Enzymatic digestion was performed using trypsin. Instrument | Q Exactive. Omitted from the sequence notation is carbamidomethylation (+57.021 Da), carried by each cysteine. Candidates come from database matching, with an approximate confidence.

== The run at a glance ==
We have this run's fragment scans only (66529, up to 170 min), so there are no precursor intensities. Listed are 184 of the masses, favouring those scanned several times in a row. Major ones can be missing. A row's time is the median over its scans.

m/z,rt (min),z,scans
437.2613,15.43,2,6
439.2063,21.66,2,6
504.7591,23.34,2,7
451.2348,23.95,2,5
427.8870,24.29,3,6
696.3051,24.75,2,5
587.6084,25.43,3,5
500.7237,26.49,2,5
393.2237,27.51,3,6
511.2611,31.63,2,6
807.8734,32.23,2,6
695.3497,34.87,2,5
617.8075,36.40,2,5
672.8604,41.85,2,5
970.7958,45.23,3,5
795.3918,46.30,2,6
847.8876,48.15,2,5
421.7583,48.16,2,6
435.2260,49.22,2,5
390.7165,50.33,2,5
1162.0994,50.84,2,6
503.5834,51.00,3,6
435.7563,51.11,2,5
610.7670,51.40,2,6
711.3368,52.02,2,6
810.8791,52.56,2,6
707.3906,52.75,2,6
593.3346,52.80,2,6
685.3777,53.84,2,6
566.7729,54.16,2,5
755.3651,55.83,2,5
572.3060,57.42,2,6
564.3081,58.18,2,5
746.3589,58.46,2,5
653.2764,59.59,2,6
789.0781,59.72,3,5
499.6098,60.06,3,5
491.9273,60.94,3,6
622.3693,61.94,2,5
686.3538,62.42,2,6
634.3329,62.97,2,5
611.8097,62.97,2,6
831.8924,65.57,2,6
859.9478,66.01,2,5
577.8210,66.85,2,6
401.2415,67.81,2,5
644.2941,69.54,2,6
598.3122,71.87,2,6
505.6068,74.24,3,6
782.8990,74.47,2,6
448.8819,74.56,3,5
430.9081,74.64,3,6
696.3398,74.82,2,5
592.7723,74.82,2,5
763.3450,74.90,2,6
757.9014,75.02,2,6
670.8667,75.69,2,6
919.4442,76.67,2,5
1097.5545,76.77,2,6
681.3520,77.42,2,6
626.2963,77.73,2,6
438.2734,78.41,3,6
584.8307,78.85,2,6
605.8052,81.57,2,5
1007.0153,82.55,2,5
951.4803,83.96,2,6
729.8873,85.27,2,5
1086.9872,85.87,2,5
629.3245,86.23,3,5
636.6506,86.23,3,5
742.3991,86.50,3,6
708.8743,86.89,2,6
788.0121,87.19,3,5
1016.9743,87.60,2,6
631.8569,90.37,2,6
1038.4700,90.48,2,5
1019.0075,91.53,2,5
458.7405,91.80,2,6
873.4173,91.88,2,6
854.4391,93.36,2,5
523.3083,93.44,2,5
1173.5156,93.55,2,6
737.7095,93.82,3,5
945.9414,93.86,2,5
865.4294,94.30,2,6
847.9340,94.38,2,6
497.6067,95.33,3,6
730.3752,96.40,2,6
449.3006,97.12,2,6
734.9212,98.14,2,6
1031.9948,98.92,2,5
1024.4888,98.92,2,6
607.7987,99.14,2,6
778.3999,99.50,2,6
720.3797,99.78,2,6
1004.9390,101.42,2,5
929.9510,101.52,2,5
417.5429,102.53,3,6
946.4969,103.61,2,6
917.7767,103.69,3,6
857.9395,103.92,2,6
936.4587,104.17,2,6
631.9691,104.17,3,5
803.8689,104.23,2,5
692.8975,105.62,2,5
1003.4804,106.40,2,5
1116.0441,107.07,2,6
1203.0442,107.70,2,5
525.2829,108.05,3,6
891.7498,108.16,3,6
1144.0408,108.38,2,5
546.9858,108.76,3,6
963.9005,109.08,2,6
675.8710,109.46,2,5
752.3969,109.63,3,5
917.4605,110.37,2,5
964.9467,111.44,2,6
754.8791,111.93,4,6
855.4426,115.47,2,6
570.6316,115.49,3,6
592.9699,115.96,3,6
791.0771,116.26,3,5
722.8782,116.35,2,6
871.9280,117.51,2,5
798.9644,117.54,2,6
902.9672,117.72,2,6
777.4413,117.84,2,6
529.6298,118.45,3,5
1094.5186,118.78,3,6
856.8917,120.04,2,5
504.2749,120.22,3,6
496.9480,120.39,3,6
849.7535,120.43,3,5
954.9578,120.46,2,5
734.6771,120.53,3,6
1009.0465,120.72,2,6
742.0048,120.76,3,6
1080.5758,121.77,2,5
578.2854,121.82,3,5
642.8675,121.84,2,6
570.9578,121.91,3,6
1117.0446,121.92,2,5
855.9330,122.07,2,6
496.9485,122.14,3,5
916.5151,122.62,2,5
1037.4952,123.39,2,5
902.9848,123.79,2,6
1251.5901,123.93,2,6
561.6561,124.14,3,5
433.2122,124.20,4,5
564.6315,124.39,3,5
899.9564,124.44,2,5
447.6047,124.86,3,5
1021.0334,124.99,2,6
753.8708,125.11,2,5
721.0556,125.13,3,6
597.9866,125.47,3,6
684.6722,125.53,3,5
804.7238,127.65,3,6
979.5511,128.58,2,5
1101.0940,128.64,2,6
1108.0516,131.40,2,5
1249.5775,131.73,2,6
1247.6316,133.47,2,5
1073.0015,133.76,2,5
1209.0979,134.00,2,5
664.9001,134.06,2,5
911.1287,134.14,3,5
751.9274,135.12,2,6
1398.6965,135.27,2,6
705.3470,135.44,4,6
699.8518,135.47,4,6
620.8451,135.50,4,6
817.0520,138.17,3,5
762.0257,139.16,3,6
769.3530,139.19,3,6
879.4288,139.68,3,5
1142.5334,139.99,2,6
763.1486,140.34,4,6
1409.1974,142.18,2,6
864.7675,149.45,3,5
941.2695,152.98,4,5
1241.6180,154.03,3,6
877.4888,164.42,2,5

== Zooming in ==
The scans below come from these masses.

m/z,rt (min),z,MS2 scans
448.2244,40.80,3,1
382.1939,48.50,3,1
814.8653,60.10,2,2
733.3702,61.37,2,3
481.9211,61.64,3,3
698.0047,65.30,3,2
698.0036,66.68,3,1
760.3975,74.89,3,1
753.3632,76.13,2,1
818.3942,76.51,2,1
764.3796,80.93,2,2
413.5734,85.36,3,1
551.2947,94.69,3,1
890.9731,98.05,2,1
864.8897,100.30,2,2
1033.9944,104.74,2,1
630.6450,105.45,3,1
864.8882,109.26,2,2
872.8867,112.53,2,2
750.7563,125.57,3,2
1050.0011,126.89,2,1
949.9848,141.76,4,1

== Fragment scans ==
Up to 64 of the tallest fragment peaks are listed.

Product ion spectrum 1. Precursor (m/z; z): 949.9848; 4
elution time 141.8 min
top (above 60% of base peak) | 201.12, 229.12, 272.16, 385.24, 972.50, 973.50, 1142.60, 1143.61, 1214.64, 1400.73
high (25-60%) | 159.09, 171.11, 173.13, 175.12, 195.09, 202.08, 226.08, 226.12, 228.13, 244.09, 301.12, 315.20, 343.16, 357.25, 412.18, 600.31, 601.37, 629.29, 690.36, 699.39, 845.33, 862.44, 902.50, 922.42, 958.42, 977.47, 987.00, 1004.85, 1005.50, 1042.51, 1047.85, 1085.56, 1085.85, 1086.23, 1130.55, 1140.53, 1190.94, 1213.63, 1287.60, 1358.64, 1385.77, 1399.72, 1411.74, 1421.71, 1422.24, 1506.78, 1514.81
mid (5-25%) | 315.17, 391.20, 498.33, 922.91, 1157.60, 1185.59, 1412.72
Best hit: VENSLNEGLSLSEAWSRIPDKLAFYDYVGNNPAK [probable]
Assignments: 159.09: imm W, 201.12: a(2), 229.12: b(2), 301.12: internal NEG, 315.17: a(3), 315.20: y(3), 343.16: b(3), 412.18: b(4)-H2O, 600.31: y(6), 862.44: y(8), 977.47: y(9), 1140.53: y(10), 1287.60: y(11), 1358.64: y(12)

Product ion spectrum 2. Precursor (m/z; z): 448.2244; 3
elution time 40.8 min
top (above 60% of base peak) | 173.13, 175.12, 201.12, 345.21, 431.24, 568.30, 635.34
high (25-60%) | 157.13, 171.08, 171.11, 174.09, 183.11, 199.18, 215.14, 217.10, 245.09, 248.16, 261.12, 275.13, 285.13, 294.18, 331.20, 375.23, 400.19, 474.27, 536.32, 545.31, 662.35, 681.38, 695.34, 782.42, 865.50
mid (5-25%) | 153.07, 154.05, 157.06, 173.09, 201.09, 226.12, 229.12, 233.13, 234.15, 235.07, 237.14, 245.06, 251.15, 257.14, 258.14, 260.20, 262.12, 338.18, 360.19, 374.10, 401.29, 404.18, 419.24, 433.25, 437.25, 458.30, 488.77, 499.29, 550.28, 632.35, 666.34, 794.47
Best hit: NSM(ox)EALIHHFK [confident]
Assignments: 174.09: a(2), 294.18: y(2), 431.24: y(3), 433.25: y(7)(2+), 488.77: y(8)-H2O(2+), 568.30: y(4), 681.38: y(5), 794.47: y(6), 865.50: y(7)

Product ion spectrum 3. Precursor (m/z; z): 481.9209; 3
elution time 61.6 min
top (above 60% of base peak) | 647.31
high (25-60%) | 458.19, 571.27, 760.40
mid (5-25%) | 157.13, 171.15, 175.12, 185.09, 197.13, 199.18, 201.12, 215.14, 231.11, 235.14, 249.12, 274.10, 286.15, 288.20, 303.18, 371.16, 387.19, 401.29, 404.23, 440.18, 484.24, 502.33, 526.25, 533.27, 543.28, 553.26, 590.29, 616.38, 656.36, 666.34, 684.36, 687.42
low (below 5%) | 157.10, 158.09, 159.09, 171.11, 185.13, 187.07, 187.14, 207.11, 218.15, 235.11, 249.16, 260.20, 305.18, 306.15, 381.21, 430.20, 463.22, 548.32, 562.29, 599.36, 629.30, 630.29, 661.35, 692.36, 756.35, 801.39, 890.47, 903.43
Best hit: SPSGEIILGGETQR [confident]
Assignments: 157.10: a(2), 158.09: y(1)-NH3, 171.11: internal LG, 175.12: y(1), 185.09: b(2), 187.07: internal GE, 274.10: internal SGE, 286.15: y(2)-NH3, 303.18: y(2), 371.16: internal PSGE, 404.23: y(3), 430.20: a(5), 440.18: b(5)-H2O, 458.19: b(5), 484.24: internal PSGEI, 533.27: y(4), 543.28: a(6), 553.26: b(6)-H2O, 571.27: b(6), 590.29: y(5), 629.30: y(6)-H2O, 630.29: y(6)-NH3, 647.31: y(6), 656.36: a(7), 666.34: b(7)-H2O, 684.36: b(7), 760.40: y(7)

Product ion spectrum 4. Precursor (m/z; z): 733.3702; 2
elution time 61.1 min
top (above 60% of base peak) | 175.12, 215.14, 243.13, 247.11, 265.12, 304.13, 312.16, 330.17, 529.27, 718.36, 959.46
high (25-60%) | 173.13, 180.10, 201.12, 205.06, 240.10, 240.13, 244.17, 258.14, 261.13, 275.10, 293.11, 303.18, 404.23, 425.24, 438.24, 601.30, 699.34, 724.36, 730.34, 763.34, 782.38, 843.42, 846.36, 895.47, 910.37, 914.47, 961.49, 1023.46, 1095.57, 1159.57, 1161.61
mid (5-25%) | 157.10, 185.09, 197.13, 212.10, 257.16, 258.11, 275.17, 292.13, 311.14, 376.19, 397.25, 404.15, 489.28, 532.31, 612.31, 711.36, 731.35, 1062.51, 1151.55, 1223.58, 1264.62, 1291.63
Best hit: SPSGEIILGGETQR, carrying a sodium ion in place of a proton (+21.982 Da) at an undetermined site [possible]
Assignments: 157.10: a(2), 175.12: y(1), 185.09: b(2), 303.18: y(2), 311.14: b(4)-H2O, 404.23: y(3), 724.36: prec-H2O(2+), 782.38: y(7), 895.47: y(8), 1062.51: b(11), 1264.62: y(12)-NH3, 1291.63: b(13)

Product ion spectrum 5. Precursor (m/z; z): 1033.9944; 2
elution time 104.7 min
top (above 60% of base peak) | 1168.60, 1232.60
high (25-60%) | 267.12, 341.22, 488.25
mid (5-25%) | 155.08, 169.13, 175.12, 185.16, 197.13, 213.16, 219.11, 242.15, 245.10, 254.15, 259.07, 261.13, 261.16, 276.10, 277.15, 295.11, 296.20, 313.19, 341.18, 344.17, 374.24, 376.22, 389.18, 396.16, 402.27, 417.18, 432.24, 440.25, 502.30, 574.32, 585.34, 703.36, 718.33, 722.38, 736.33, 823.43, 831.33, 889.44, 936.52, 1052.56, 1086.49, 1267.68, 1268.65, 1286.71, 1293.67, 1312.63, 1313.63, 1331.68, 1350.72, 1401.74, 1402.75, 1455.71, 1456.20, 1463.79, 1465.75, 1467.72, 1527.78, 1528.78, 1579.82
Best hit: YMTSGPVVPM(ox)VWEGDGVVK [likely] / YMTSGPVVP(ox)MVWEGDGVVK [unlikely]
The doubt is over which residue is modified.
Assignments (first sequence): 254.15: internal GPV, 267.12: a(2), 295.11: b(2), 296.20: internal PVV, 341.18: internal SGPV, 344.17: internal VPM(ox), 396.16: b(3), 402.27: y(4), 574.32: y(6), 703.36: y(7), 718.33: b(7)-H2O, 736.33: b(7), 889.44: y(8), 1168.60: y(11)-CH4SO, 1232.60: y(11), 1331.68: y(12), 1463.79: y(14)-CH4SO, 1527.78: y(14), 1528.78: y(14) iso1

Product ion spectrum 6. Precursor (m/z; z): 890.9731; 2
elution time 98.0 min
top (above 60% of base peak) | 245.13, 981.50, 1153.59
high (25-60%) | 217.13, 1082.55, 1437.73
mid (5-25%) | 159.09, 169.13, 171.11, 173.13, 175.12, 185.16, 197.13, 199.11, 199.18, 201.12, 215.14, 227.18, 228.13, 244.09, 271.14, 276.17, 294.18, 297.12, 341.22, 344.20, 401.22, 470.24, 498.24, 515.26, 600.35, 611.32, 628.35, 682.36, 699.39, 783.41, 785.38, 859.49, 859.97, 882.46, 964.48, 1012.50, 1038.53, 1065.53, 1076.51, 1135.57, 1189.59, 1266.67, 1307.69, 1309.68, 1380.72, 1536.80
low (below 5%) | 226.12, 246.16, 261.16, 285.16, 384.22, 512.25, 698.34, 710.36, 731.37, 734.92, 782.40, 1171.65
Best hit: PFVGNLATPVSTSSFTR [confident]
Assignments: 169.13: internal PV-CO, 171.11: internal TP-CO, 175.12: y(1), 197.13: internal PV, 199.11: internal TP, 217.13: a(2), 228.13: internal NL, 245.13: b(2), 271.14: internal VGN, 276.17: y(2), 285.16: internal GNL, 344.20: b(3), 384.22: internal VGNL, 401.22: b(4), 498.24: b(5)-NH3, 515.26: b(5), 600.35: a(6), 611.32: b(6)-NH3, 628.35: b(6), 682.36: b(7)-NH3, 698.34: y(6), 699.39: b(7), 710.36: y(14)-H2O(2+), 783.41: b(8)-NH3, 785.38: y(7), 882.46: prec-NH3(2+), 964.48: y(9)-NH3, 981.50: y(9), 1065.53: y(10)-NH3, 1082.55: y(10), 1135.57: y(11)-H2O, 1153.59: y(11), 1266.67: y(12), 1380.72: y(13), 1437.73: y(14), 1536.80: y(15)

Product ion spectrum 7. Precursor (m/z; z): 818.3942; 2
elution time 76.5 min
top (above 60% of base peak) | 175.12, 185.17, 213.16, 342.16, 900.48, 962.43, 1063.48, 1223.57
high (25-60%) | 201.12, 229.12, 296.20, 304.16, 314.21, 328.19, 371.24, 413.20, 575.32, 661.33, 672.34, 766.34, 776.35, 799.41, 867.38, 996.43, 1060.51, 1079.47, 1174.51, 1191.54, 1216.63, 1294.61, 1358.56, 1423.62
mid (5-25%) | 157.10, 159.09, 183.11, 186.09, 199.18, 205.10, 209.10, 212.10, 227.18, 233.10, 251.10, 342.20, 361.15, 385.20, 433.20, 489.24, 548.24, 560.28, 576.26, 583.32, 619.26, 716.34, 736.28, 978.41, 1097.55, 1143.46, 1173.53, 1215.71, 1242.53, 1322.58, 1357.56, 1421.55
Best hit: LVTMQTWDTAGQER [confident]
Assignments: 159.09: imm W, 175.12: y(1), 185.17: a(2), 213.16: b(2), 296.20: b(3)-H2O, 304.16: y(2), 314.21: b(3), 361.15: internal TMQ, 489.24: y(4), 560.28: y(5), 661.33: y(6), 776.35: y(7), 962.43: y(8), 1063.48: y(9), 1173.53: y(10)-H2O, 1174.51: y(10)-NH3, 1191.54: y(10), 1322.58: y(11), 1423.62: y(12)

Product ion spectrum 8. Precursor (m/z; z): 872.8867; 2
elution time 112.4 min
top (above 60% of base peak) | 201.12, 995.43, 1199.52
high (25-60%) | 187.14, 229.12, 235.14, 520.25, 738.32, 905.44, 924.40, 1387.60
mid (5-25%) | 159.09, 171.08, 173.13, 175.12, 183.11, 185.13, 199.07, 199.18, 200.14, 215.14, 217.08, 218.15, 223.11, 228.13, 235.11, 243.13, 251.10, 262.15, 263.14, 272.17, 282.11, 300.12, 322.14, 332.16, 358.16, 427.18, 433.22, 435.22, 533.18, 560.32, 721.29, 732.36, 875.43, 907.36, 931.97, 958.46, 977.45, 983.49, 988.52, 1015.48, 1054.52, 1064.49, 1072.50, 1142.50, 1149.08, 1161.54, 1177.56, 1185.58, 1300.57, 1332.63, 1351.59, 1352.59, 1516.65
Best hit: DIESTGFAWW(diox)SGNSR [probable]
Assignments: 159.09: imm W, 175.12: y(1), 199.07: internal ES-H2O, 201.12: a(2), 215.14: internal IE-CO, 217.08: internal ES, 229.12: b(2), 243.13: internal IE, 262.15: y(2), 358.16: b(3), 427.18: b(4)-H2O, 433.22: y(4), 520.25: y(5), 721.29: y(6)-NH3, 738.32: y(6), 907.36: y(7)-NH3, 924.40: y(7), 995.43: y(8), 1142.50: y(9), 1199.52: y(10), 1300.57: y(11), 1387.60: y(12), 1516.65: y(13)

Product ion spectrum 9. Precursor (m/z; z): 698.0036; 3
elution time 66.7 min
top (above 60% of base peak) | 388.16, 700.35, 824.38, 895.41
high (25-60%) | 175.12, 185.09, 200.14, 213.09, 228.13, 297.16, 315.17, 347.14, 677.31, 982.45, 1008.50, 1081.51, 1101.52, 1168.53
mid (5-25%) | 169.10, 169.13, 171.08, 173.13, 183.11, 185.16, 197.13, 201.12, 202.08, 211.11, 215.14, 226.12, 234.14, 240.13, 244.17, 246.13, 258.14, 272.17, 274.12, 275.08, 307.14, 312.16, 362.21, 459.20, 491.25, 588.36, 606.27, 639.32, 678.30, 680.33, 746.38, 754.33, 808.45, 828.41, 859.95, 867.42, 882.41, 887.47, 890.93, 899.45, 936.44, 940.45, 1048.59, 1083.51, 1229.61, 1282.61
Best hit: DPVSTSFEKW(ox)AQPGHFSR [possible]
Assignments: 175.12: y(1), 185.09: a(2), 213.09: b(2), 297.16: internal AQP, 312.16: b(3), 700.35: y(6), 828.41: y(7), 882.41: y(8)-NH3, 890.93: y(15)(2+), 899.45: y(8), 1083.51: y(9)-H2O, 1101.52: y(9), 1229.61: y(10)

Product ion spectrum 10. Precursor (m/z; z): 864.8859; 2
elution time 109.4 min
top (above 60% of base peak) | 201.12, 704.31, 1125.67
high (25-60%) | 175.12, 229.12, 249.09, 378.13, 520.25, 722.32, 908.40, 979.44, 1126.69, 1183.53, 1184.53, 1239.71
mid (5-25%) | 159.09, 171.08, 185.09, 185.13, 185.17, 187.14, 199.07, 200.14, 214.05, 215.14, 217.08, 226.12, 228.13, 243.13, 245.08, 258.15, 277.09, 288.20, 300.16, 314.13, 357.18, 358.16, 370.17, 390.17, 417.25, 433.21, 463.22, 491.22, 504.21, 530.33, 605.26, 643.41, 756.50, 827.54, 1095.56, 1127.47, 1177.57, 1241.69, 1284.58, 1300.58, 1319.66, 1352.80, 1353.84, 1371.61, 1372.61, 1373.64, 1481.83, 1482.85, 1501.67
Compared with scan 8, this peptide measures about 16.00 Da lighter. Shared peaks include that scan's b(2), b(3), y(1), y(4) and y(5). Moved by the same mass: scan 8's y(6) to 722.32, y(7) to 908.40, y(8) to 979.44, y(10) to 1183.53, y(11) to 1284.58.
Best hit: DIESTGFAWW(ox)SGNSR [likely]
Assignments: 159.09: imm W, 175.12: y(1), 201.12: a(2), 229.12: b(2), 358.16: b(3), 433.21: y(4), 520.25: y(5), 704.31: y(6)-H2O, 722.32: y(6), 908.40: y(7), 979.44: y(8), 1183.53: y(10), 1184.53: y(10) iso1, 1284.58: y(11), 1371.61: y(12), 1372.61: y(12) iso1

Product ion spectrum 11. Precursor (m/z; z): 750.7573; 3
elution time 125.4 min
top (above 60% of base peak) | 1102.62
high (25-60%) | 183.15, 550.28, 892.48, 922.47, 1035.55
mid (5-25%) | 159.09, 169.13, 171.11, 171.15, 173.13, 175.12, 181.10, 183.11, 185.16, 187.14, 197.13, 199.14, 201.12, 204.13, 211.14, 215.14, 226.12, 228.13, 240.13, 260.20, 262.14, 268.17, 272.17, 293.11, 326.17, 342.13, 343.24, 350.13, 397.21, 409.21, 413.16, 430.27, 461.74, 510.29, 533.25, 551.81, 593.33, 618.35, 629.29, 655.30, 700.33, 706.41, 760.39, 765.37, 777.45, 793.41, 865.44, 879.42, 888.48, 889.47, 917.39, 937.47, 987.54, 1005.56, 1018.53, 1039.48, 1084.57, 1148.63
Best hit: NKPEDAPIGLIPIDAIYSPVK [confident]
Assignments: 169.13: internal PV-CO, 171.11: internal IG, 183.15: internal PI-CO, 197.13: internal PV, 211.14: internal PI, 226.12: b(2)-NH3, 268.17: internal PIG, 326.17: internal PID, 342.13: internal PED, 343.24: y(3), 397.21: internal DAPI, 413.16: internal PEDA, 430.27: y(4), 461.74: b(9)(2+), 510.29: internal PIDAI, 551.81: y(10)(2+), 593.33: y(5), 655.30: b(6), 706.41: y(6), 777.45: y(7), 865.44: b(8), 892.48: y(8), 922.47: b(9), 987.54: y(9)-H2O, 1005.56: y(9), 1018.53: b(10)-NH3, 1035.55: b(10), 1102.62: y(10), 1148.63: b(11)

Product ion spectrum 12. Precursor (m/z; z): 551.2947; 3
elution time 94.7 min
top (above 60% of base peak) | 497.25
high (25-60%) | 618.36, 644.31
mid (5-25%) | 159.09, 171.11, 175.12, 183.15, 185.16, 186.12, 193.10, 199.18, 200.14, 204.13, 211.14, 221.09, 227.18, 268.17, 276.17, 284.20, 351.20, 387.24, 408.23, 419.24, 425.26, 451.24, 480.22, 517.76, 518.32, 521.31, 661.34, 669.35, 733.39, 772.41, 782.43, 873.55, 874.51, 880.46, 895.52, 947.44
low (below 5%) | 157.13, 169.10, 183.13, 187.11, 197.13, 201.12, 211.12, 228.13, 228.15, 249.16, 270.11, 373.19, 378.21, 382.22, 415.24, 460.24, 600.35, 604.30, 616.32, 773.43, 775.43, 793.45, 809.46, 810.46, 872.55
Best hit: RAPGDFKFDPLGFGK [confident]
Assignments: 169.10: internal AP, 171.11: internal LG, 183.15: internal PL-CO, 186.12: y(2)-H2O, 187.11: y(2)-NH3, 204.13: y(2), 211.12: b(2)-NH3, 211.14: internal PL, 228.15: b(2), 268.17: internal PLG, 270.11: internal PGD, 276.17: internal FK, 351.20: y(3), 382.22: b(4), 408.23: y(4), 415.24: internal PLGF, 451.24: b(8)-H2O(2+), 460.24: b(8)(2+), 480.22: b(5)-NH3, 497.25: b(5), 517.76: b(9)(2+), 521.31: y(5), 616.32: a(6), 618.36: y(6), 644.31: b(6), 733.39: y(7), 772.41: b(7), 880.46: y(8)

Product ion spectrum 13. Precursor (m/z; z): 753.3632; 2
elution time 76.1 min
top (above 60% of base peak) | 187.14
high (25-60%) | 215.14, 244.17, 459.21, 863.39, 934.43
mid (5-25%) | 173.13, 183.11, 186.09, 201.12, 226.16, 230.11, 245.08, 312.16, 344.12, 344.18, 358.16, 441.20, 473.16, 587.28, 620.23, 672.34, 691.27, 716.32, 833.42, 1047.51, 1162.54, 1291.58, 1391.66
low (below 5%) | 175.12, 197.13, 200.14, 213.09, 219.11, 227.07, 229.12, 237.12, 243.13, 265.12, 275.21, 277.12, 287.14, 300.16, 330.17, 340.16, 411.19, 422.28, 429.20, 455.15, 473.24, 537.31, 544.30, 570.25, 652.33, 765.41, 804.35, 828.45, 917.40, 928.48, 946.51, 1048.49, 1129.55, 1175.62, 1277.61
Best hit: TLEDLAASCEIAGR [likely]
Assignments: 175.12: y(1), 187.14: a(2), 197.13: b(2)-H2O, 215.14: b(2), 230.11: internal AAS, 243.13: internal LE, 344.18: b(3), 441.20: b(4)-H2O, 459.21: b(4), 863.39: y(8), 917.40: y(9)-NH3, 934.43: y(9), 1047.51: y(10), 1162.54: y(11), 1291.58: y(12)

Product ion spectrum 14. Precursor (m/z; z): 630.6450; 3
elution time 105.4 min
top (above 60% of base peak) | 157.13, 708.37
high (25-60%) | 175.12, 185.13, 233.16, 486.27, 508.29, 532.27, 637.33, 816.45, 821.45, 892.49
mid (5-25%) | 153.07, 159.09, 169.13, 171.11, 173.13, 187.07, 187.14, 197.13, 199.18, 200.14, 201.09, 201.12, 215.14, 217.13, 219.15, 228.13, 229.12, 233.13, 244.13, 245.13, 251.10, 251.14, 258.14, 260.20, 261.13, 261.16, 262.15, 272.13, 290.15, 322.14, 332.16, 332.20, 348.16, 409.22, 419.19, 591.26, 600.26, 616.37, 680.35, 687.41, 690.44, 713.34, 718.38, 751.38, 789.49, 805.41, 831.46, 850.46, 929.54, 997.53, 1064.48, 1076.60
Best hit: no peptide assigned

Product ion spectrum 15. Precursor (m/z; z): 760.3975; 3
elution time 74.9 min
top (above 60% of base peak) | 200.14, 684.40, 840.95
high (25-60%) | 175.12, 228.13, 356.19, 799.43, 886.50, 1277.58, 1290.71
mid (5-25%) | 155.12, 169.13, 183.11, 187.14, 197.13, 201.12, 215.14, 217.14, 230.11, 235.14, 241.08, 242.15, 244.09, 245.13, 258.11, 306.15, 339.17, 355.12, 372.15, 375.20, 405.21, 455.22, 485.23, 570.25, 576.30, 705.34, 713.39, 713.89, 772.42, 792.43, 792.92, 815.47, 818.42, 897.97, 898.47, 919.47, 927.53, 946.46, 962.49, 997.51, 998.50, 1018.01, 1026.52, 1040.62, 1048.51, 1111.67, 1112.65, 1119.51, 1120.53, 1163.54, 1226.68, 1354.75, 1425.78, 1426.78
Best hit: NLQENPSAAQDALKDPVIAER [confident]
Assignments: 169.13: internal PV-CO, 175.12: y(1), 197.13: internal PV, 200.14: a(2), 228.13: b(2), 230.11: internal SAA, 242.15: internal LQ, 244.09: internal EN, 258.11: internal QE, 339.17: b(3)-NH3, 356.19: b(3), 372.15: internal QEN, 375.20: y(3), 455.22: internal PSAAQ, 485.23: b(4), 570.25: internal PSAAQD, 684.40: y(6), 713.39: y(13)(2+), 713.89: y(13)(2+) iso1, 792.43: y(15)(2+), 799.43: y(7), 840.95: y(16)(2+), 897.97: y(17)(2+), 898.47: y(17)(2+) iso1, 927.53: y(8), 962.49: y(18)(2+), 1018.01: y(19)-NH3(2+), 1026.52: y(19)(2+), 1040.62: y(9), 1226.68: y(11), 1354.75: y(12), 1425.78: y(13), 1426.78: y(13) iso1

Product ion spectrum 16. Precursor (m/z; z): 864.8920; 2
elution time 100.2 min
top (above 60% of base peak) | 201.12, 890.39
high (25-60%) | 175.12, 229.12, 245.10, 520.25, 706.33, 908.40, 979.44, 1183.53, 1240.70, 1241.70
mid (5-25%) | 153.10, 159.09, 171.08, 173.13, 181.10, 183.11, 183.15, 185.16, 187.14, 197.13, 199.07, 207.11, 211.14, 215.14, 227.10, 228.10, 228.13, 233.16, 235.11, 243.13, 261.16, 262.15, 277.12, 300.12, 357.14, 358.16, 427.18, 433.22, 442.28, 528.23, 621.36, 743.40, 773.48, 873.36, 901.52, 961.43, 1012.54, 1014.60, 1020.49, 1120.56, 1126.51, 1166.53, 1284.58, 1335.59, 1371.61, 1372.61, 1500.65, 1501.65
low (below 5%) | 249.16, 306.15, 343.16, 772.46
Compared with scan 8, the neutral mass is about 15.99 Da lighter. The peaks in common include scan 8's b(2), b(3), y(1), y(2), y(4) and y(5). Moved by the same mass: scan 8's y(7) to 908.40, y(8) to 979.44, y(9) to 1126.51, y(10) to 1183.53, y(11) to 1284.58.
Best hit: DIESTGFAW(ox)WSGNSR [probable]
Assignments: 159.09: imm W, 175.12: y(1), 201.12: a(2), 215.14: internal IE-CO, 229.12: b(2), 243.13: internal IE, 262.15: y(2), 306.15: internal TGF, 358.16: b(3), 427.18: b(4)-H2O, 433.22: y(4), 520.25: y(5), 528.23: b(5)-H2O, 706.33: y(6), 890.39: y(7)-H2O, 908.40: y(7), 961.43: y(8)-H2O, 979.44: y(8), 1126.51: y(9), 1183.53: y(10), 1284.58: y(11), 1371.61: y(12), 1372.61: y(12) iso1, 1500.65: y(13), 1501.65: y(13) iso1

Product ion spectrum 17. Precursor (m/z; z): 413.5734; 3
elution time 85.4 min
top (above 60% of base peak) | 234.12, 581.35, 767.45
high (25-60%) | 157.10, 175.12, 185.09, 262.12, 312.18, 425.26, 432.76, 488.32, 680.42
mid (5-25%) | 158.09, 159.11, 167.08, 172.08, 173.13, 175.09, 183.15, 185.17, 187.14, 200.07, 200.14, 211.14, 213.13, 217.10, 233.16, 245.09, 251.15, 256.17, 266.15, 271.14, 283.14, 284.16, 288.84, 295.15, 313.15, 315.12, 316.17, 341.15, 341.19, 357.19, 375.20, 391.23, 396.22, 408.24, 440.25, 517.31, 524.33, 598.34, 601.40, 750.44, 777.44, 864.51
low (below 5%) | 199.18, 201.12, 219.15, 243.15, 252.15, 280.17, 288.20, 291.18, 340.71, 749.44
Best hit: NFLPSVGVLHR [confident]
Assignments: 157.10: internal VG, 158.09: y(1)-NH3, 167.08: internal PS-H2O, 175.12: y(1), 183.15: internal LP-CO, 185.09: internal PS, 211.14: internal LP, 213.13: y(3)(2+), 234.12: a(2), 245.09: b(2)-NH3, 251.15: internal LH, 256.17: internal VGV, 262.12: b(2), 266.15: internal PSV-H2O, 284.16: internal PSV, 288.84: y(8)(3+), 291.18: y(5)(2+), 295.15: y(2)-NH3, 312.18: y(2), 340.71: y(6)(2+), 357.19: b(3)-H2O, 375.20: b(3), 408.24: y(3)-NH3, 425.26: y(3), 432.76: y(8)(2+), 440.25: internal PSVGV, 524.33: y(4), 581.35: y(5), 680.42: y(6), 749.44: y(7)-H2O, 767.45: y(7), 864.51: y(8)

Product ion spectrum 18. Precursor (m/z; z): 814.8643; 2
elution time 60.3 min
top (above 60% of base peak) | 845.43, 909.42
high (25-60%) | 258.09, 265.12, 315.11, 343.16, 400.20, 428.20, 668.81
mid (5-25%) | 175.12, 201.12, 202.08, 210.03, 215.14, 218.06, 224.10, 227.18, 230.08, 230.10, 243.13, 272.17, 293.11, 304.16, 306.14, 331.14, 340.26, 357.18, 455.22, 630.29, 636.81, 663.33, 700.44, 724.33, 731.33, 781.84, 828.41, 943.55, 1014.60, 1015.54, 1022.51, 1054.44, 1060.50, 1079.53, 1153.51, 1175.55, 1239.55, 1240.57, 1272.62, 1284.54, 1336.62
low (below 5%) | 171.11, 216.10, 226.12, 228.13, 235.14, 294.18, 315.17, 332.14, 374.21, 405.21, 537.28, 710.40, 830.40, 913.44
Best hit: YEPCGLPQM(ox)YAQR [confident]
Assignments: 175.12: y(1), 265.12: a(2), 293.11: b(2), 315.11: internal PCG, 331.14: internal CGL, 374.21: y(3), 428.20: internal PCGL, 455.22: y(7)(2+), 537.28: y(4), 636.81: y(11)-CH4SO(2+), 668.81: y(11)(2+), 724.33: y(12)-H2O(2+), 845.43: y(7)-CH4SO, 909.42: y(7), 1022.51: y(8), 1079.53: y(9), 1239.55: y(10), 1336.62: y(11)

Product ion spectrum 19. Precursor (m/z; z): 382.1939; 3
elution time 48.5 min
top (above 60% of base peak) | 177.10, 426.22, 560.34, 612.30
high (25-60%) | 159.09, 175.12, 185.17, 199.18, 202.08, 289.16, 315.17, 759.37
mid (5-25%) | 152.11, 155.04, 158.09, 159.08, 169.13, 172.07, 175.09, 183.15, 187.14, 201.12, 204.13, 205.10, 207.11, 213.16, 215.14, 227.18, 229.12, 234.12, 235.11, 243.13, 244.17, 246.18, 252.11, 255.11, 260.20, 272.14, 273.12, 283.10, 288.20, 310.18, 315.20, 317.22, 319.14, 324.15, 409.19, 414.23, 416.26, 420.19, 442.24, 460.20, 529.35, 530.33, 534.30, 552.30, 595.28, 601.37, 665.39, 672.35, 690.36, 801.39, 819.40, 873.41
Best hit: LTGNFWHNR [confident]
Assignments: 158.09: y(1)-NH3, 159.09: imm W, 175.12: y(1), 187.14: a(2), 215.14: b(2), 244.17: a(3), 255.11: internal TGN-H2O, 272.14: y(2)-NH3, 273.12: internal TGN, 289.16: y(2), 319.14: internal GNF, 409.19: y(3)-NH3, 420.19: internal TGNF, 426.22: y(3), 595.28: y(4)-NH3, 612.30: y(4), 759.37: y(5), 873.41: y(6)

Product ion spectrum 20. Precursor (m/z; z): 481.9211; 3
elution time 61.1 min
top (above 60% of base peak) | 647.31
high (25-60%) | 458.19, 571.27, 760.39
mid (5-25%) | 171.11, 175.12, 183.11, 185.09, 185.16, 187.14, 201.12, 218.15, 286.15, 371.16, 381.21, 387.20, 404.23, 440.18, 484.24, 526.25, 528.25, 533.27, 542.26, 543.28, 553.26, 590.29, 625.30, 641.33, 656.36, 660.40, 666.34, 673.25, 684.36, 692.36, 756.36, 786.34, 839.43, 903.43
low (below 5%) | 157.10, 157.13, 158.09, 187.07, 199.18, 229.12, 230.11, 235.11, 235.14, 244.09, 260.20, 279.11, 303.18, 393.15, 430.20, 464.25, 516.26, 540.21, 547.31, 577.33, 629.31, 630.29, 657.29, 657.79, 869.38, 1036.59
Same precursor as scan 3. The peaks in common include that scan's b(7), y(1), y(2), y(3), y(4), y(5), y(6) and y(7).
Best hit: SPSGEIILGGETQR [confident]
Assignments: 157.10: a(2), 158.09: y(1)-NH3, 171.11: internal LG, 175.12: y(1), 185.09: b(2), 187.07: internal GE, 230.11: internal TQ, 244.09: internal GGE, 286.15: y(2)-NH3, 303.18: y(2), 371.16: internal PSGE, 387.20: y(3)-NH3, 404.23: y(3), 430.20: a(5), 440.18: b(5)-H2O, 458.19: b(5), 484.24: internal PSGEI, 533.27: y(4), 543.28: a(6), 553.26: b(6)-H2O, 571.27: b(6), 590.29: y(5), 629.31: y(6)-H2O, 630.29: y(6)-NH3, 647.31: y(6), 656.36: a(7), 666.34: b(7)-H2O, 684.36: b(7), 760.39: y(7)

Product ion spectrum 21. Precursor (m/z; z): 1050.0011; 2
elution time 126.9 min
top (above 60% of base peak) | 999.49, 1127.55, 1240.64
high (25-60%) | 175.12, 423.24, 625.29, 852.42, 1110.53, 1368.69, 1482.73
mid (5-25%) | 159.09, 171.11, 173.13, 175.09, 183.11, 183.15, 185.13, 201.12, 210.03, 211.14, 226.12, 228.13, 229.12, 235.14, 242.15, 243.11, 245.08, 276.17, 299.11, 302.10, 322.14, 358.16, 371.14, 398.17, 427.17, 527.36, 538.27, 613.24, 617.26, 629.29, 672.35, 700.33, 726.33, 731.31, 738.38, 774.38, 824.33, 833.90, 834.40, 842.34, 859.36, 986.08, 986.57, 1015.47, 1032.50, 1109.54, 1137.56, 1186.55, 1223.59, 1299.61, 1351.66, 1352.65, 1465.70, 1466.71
Best hit: LDEGW(ox)NQIQFNLSDFTR [likely]
Assignments: 159.09: imm W, 175.12: y(1), 201.12: a(2), 228.13: internal NL, 229.12: b(2), 242.15: internal QI, 243.11: internal NQ, 245.08: internal DE, 276.17: y(2), 302.10: internal DEG, 358.16: b(3), 423.24: y(3), 538.27: y(4), 617.26: b(5), 625.29: y(5), 738.38: y(6), 833.90: y(13)-H2O(2+), 834.40: y(13)-H2O(2+) iso1, 842.34: b(7)-NH3, 852.42: y(7), 859.36: b(7), 999.49: y(8), 1109.54: y(9)-H2O, 1110.53: y(9)-NH3, 1127.55: y(9), 1240.64: y(10), 1351.66: y(11)-NH3, 1368.69: y(11), 1465.70: y(12)-NH3, 1466.71: y(12)-NH3 iso1, 1482.73: y(12)

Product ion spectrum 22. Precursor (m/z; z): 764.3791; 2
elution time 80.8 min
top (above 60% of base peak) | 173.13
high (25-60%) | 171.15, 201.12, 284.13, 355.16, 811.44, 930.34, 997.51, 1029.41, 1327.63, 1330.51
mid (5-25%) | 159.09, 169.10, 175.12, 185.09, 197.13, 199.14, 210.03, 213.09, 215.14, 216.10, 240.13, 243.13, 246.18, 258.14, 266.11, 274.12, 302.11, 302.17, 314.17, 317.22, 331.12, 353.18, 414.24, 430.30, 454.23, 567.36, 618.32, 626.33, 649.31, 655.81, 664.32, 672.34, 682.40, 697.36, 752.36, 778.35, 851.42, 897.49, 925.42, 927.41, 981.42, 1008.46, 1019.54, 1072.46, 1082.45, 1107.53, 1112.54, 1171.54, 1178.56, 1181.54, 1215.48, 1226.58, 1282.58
Best hit: TISNDWEDHLAVK [confident]
Assignments: 159.09: imm W, 197.13: b(2)-H2O, 215.14: b(2), 246.18: y(2), 302.17: b(3), 317.22: y(3), 430.30: y(4), 567.36: y(5), 682.40: y(6), 811.44: y(7), 997.51: y(8), 1112.54: y(9), 1226.58: y(10), 1282.58: b(11)

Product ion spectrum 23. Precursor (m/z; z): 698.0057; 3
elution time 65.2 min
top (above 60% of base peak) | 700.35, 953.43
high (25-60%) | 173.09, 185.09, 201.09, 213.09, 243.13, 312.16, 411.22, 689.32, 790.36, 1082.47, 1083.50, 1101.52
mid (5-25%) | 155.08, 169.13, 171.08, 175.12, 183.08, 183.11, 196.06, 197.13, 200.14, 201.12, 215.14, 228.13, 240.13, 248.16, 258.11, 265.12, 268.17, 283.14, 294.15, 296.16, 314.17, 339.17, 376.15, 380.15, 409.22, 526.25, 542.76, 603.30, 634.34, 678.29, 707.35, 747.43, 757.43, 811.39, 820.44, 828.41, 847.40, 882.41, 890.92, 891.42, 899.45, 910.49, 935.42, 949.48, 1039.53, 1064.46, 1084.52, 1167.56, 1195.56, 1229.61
Best hit: DPVSTSFEKW(ox)AQPGHFSR [probable]
Assignments: 175.12: y(1), 185.09: a(2), 213.09: b(2), 294.15: b(3)-H2O, 312.16: b(3), 409.22: y(3), 603.30: y(5), 700.35: y(6), 811.39: y(7)-NH3, 828.41: y(7), 847.40: y(14)(2+), 882.41: y(8)-NH3, 890.92: y(15)(2+), 891.42: y(15)(2+) iso1, 899.45: y(8), 1101.52: y(9), 1229.61: y(10)

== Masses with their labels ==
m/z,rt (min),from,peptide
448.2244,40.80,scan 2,NSM(ox)EALIHHFK
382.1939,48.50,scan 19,LTGNFWHNR
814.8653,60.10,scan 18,YEPCGLPQM(ox)YAQR
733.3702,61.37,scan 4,"SPSGEIILGGETQR plus a sodium ion in place of a proton (+21.982 Da), site not determined (only a guess)"
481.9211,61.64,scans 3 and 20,SPSGEIILGGETQR
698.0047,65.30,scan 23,DPVSTSFEKW(ox)AQPGHFSR
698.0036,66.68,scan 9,DPVSTSFEKW(ox)AQPGHFSR (only a guess)
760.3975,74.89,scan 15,NLQENPSAAQDALKDPVIAER
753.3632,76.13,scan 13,TLEDLAASCEIAGR (uncertain)
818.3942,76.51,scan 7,LVTMQTWDTAGQER
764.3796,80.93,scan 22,TISNDWEDHLAVK
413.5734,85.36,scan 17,NFLPSVGVLHR
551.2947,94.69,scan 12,RAPGDFKFDPLGFGK
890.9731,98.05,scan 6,PFVGNLATPVSTSSFTR
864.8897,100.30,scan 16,DIESTGFAW(ox)WSGNSR
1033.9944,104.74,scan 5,YMTSGPVVPM(ox)VWEGDGVVK (site uncertain)
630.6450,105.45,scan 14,no label
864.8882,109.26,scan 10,DIESTGFAWW(ox)SGNSR (uncertain)
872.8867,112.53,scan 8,DIESTGFAWW(diox)SGNSR
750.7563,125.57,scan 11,NKPEDAPIGLIPIDAIYSPVK
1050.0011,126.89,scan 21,LDEGW(ox)NQIQFNLSDFTR (uncertain)
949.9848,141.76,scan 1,VENSLNEGLSLSEAWSRIPDKLAFYDYVGNNPAK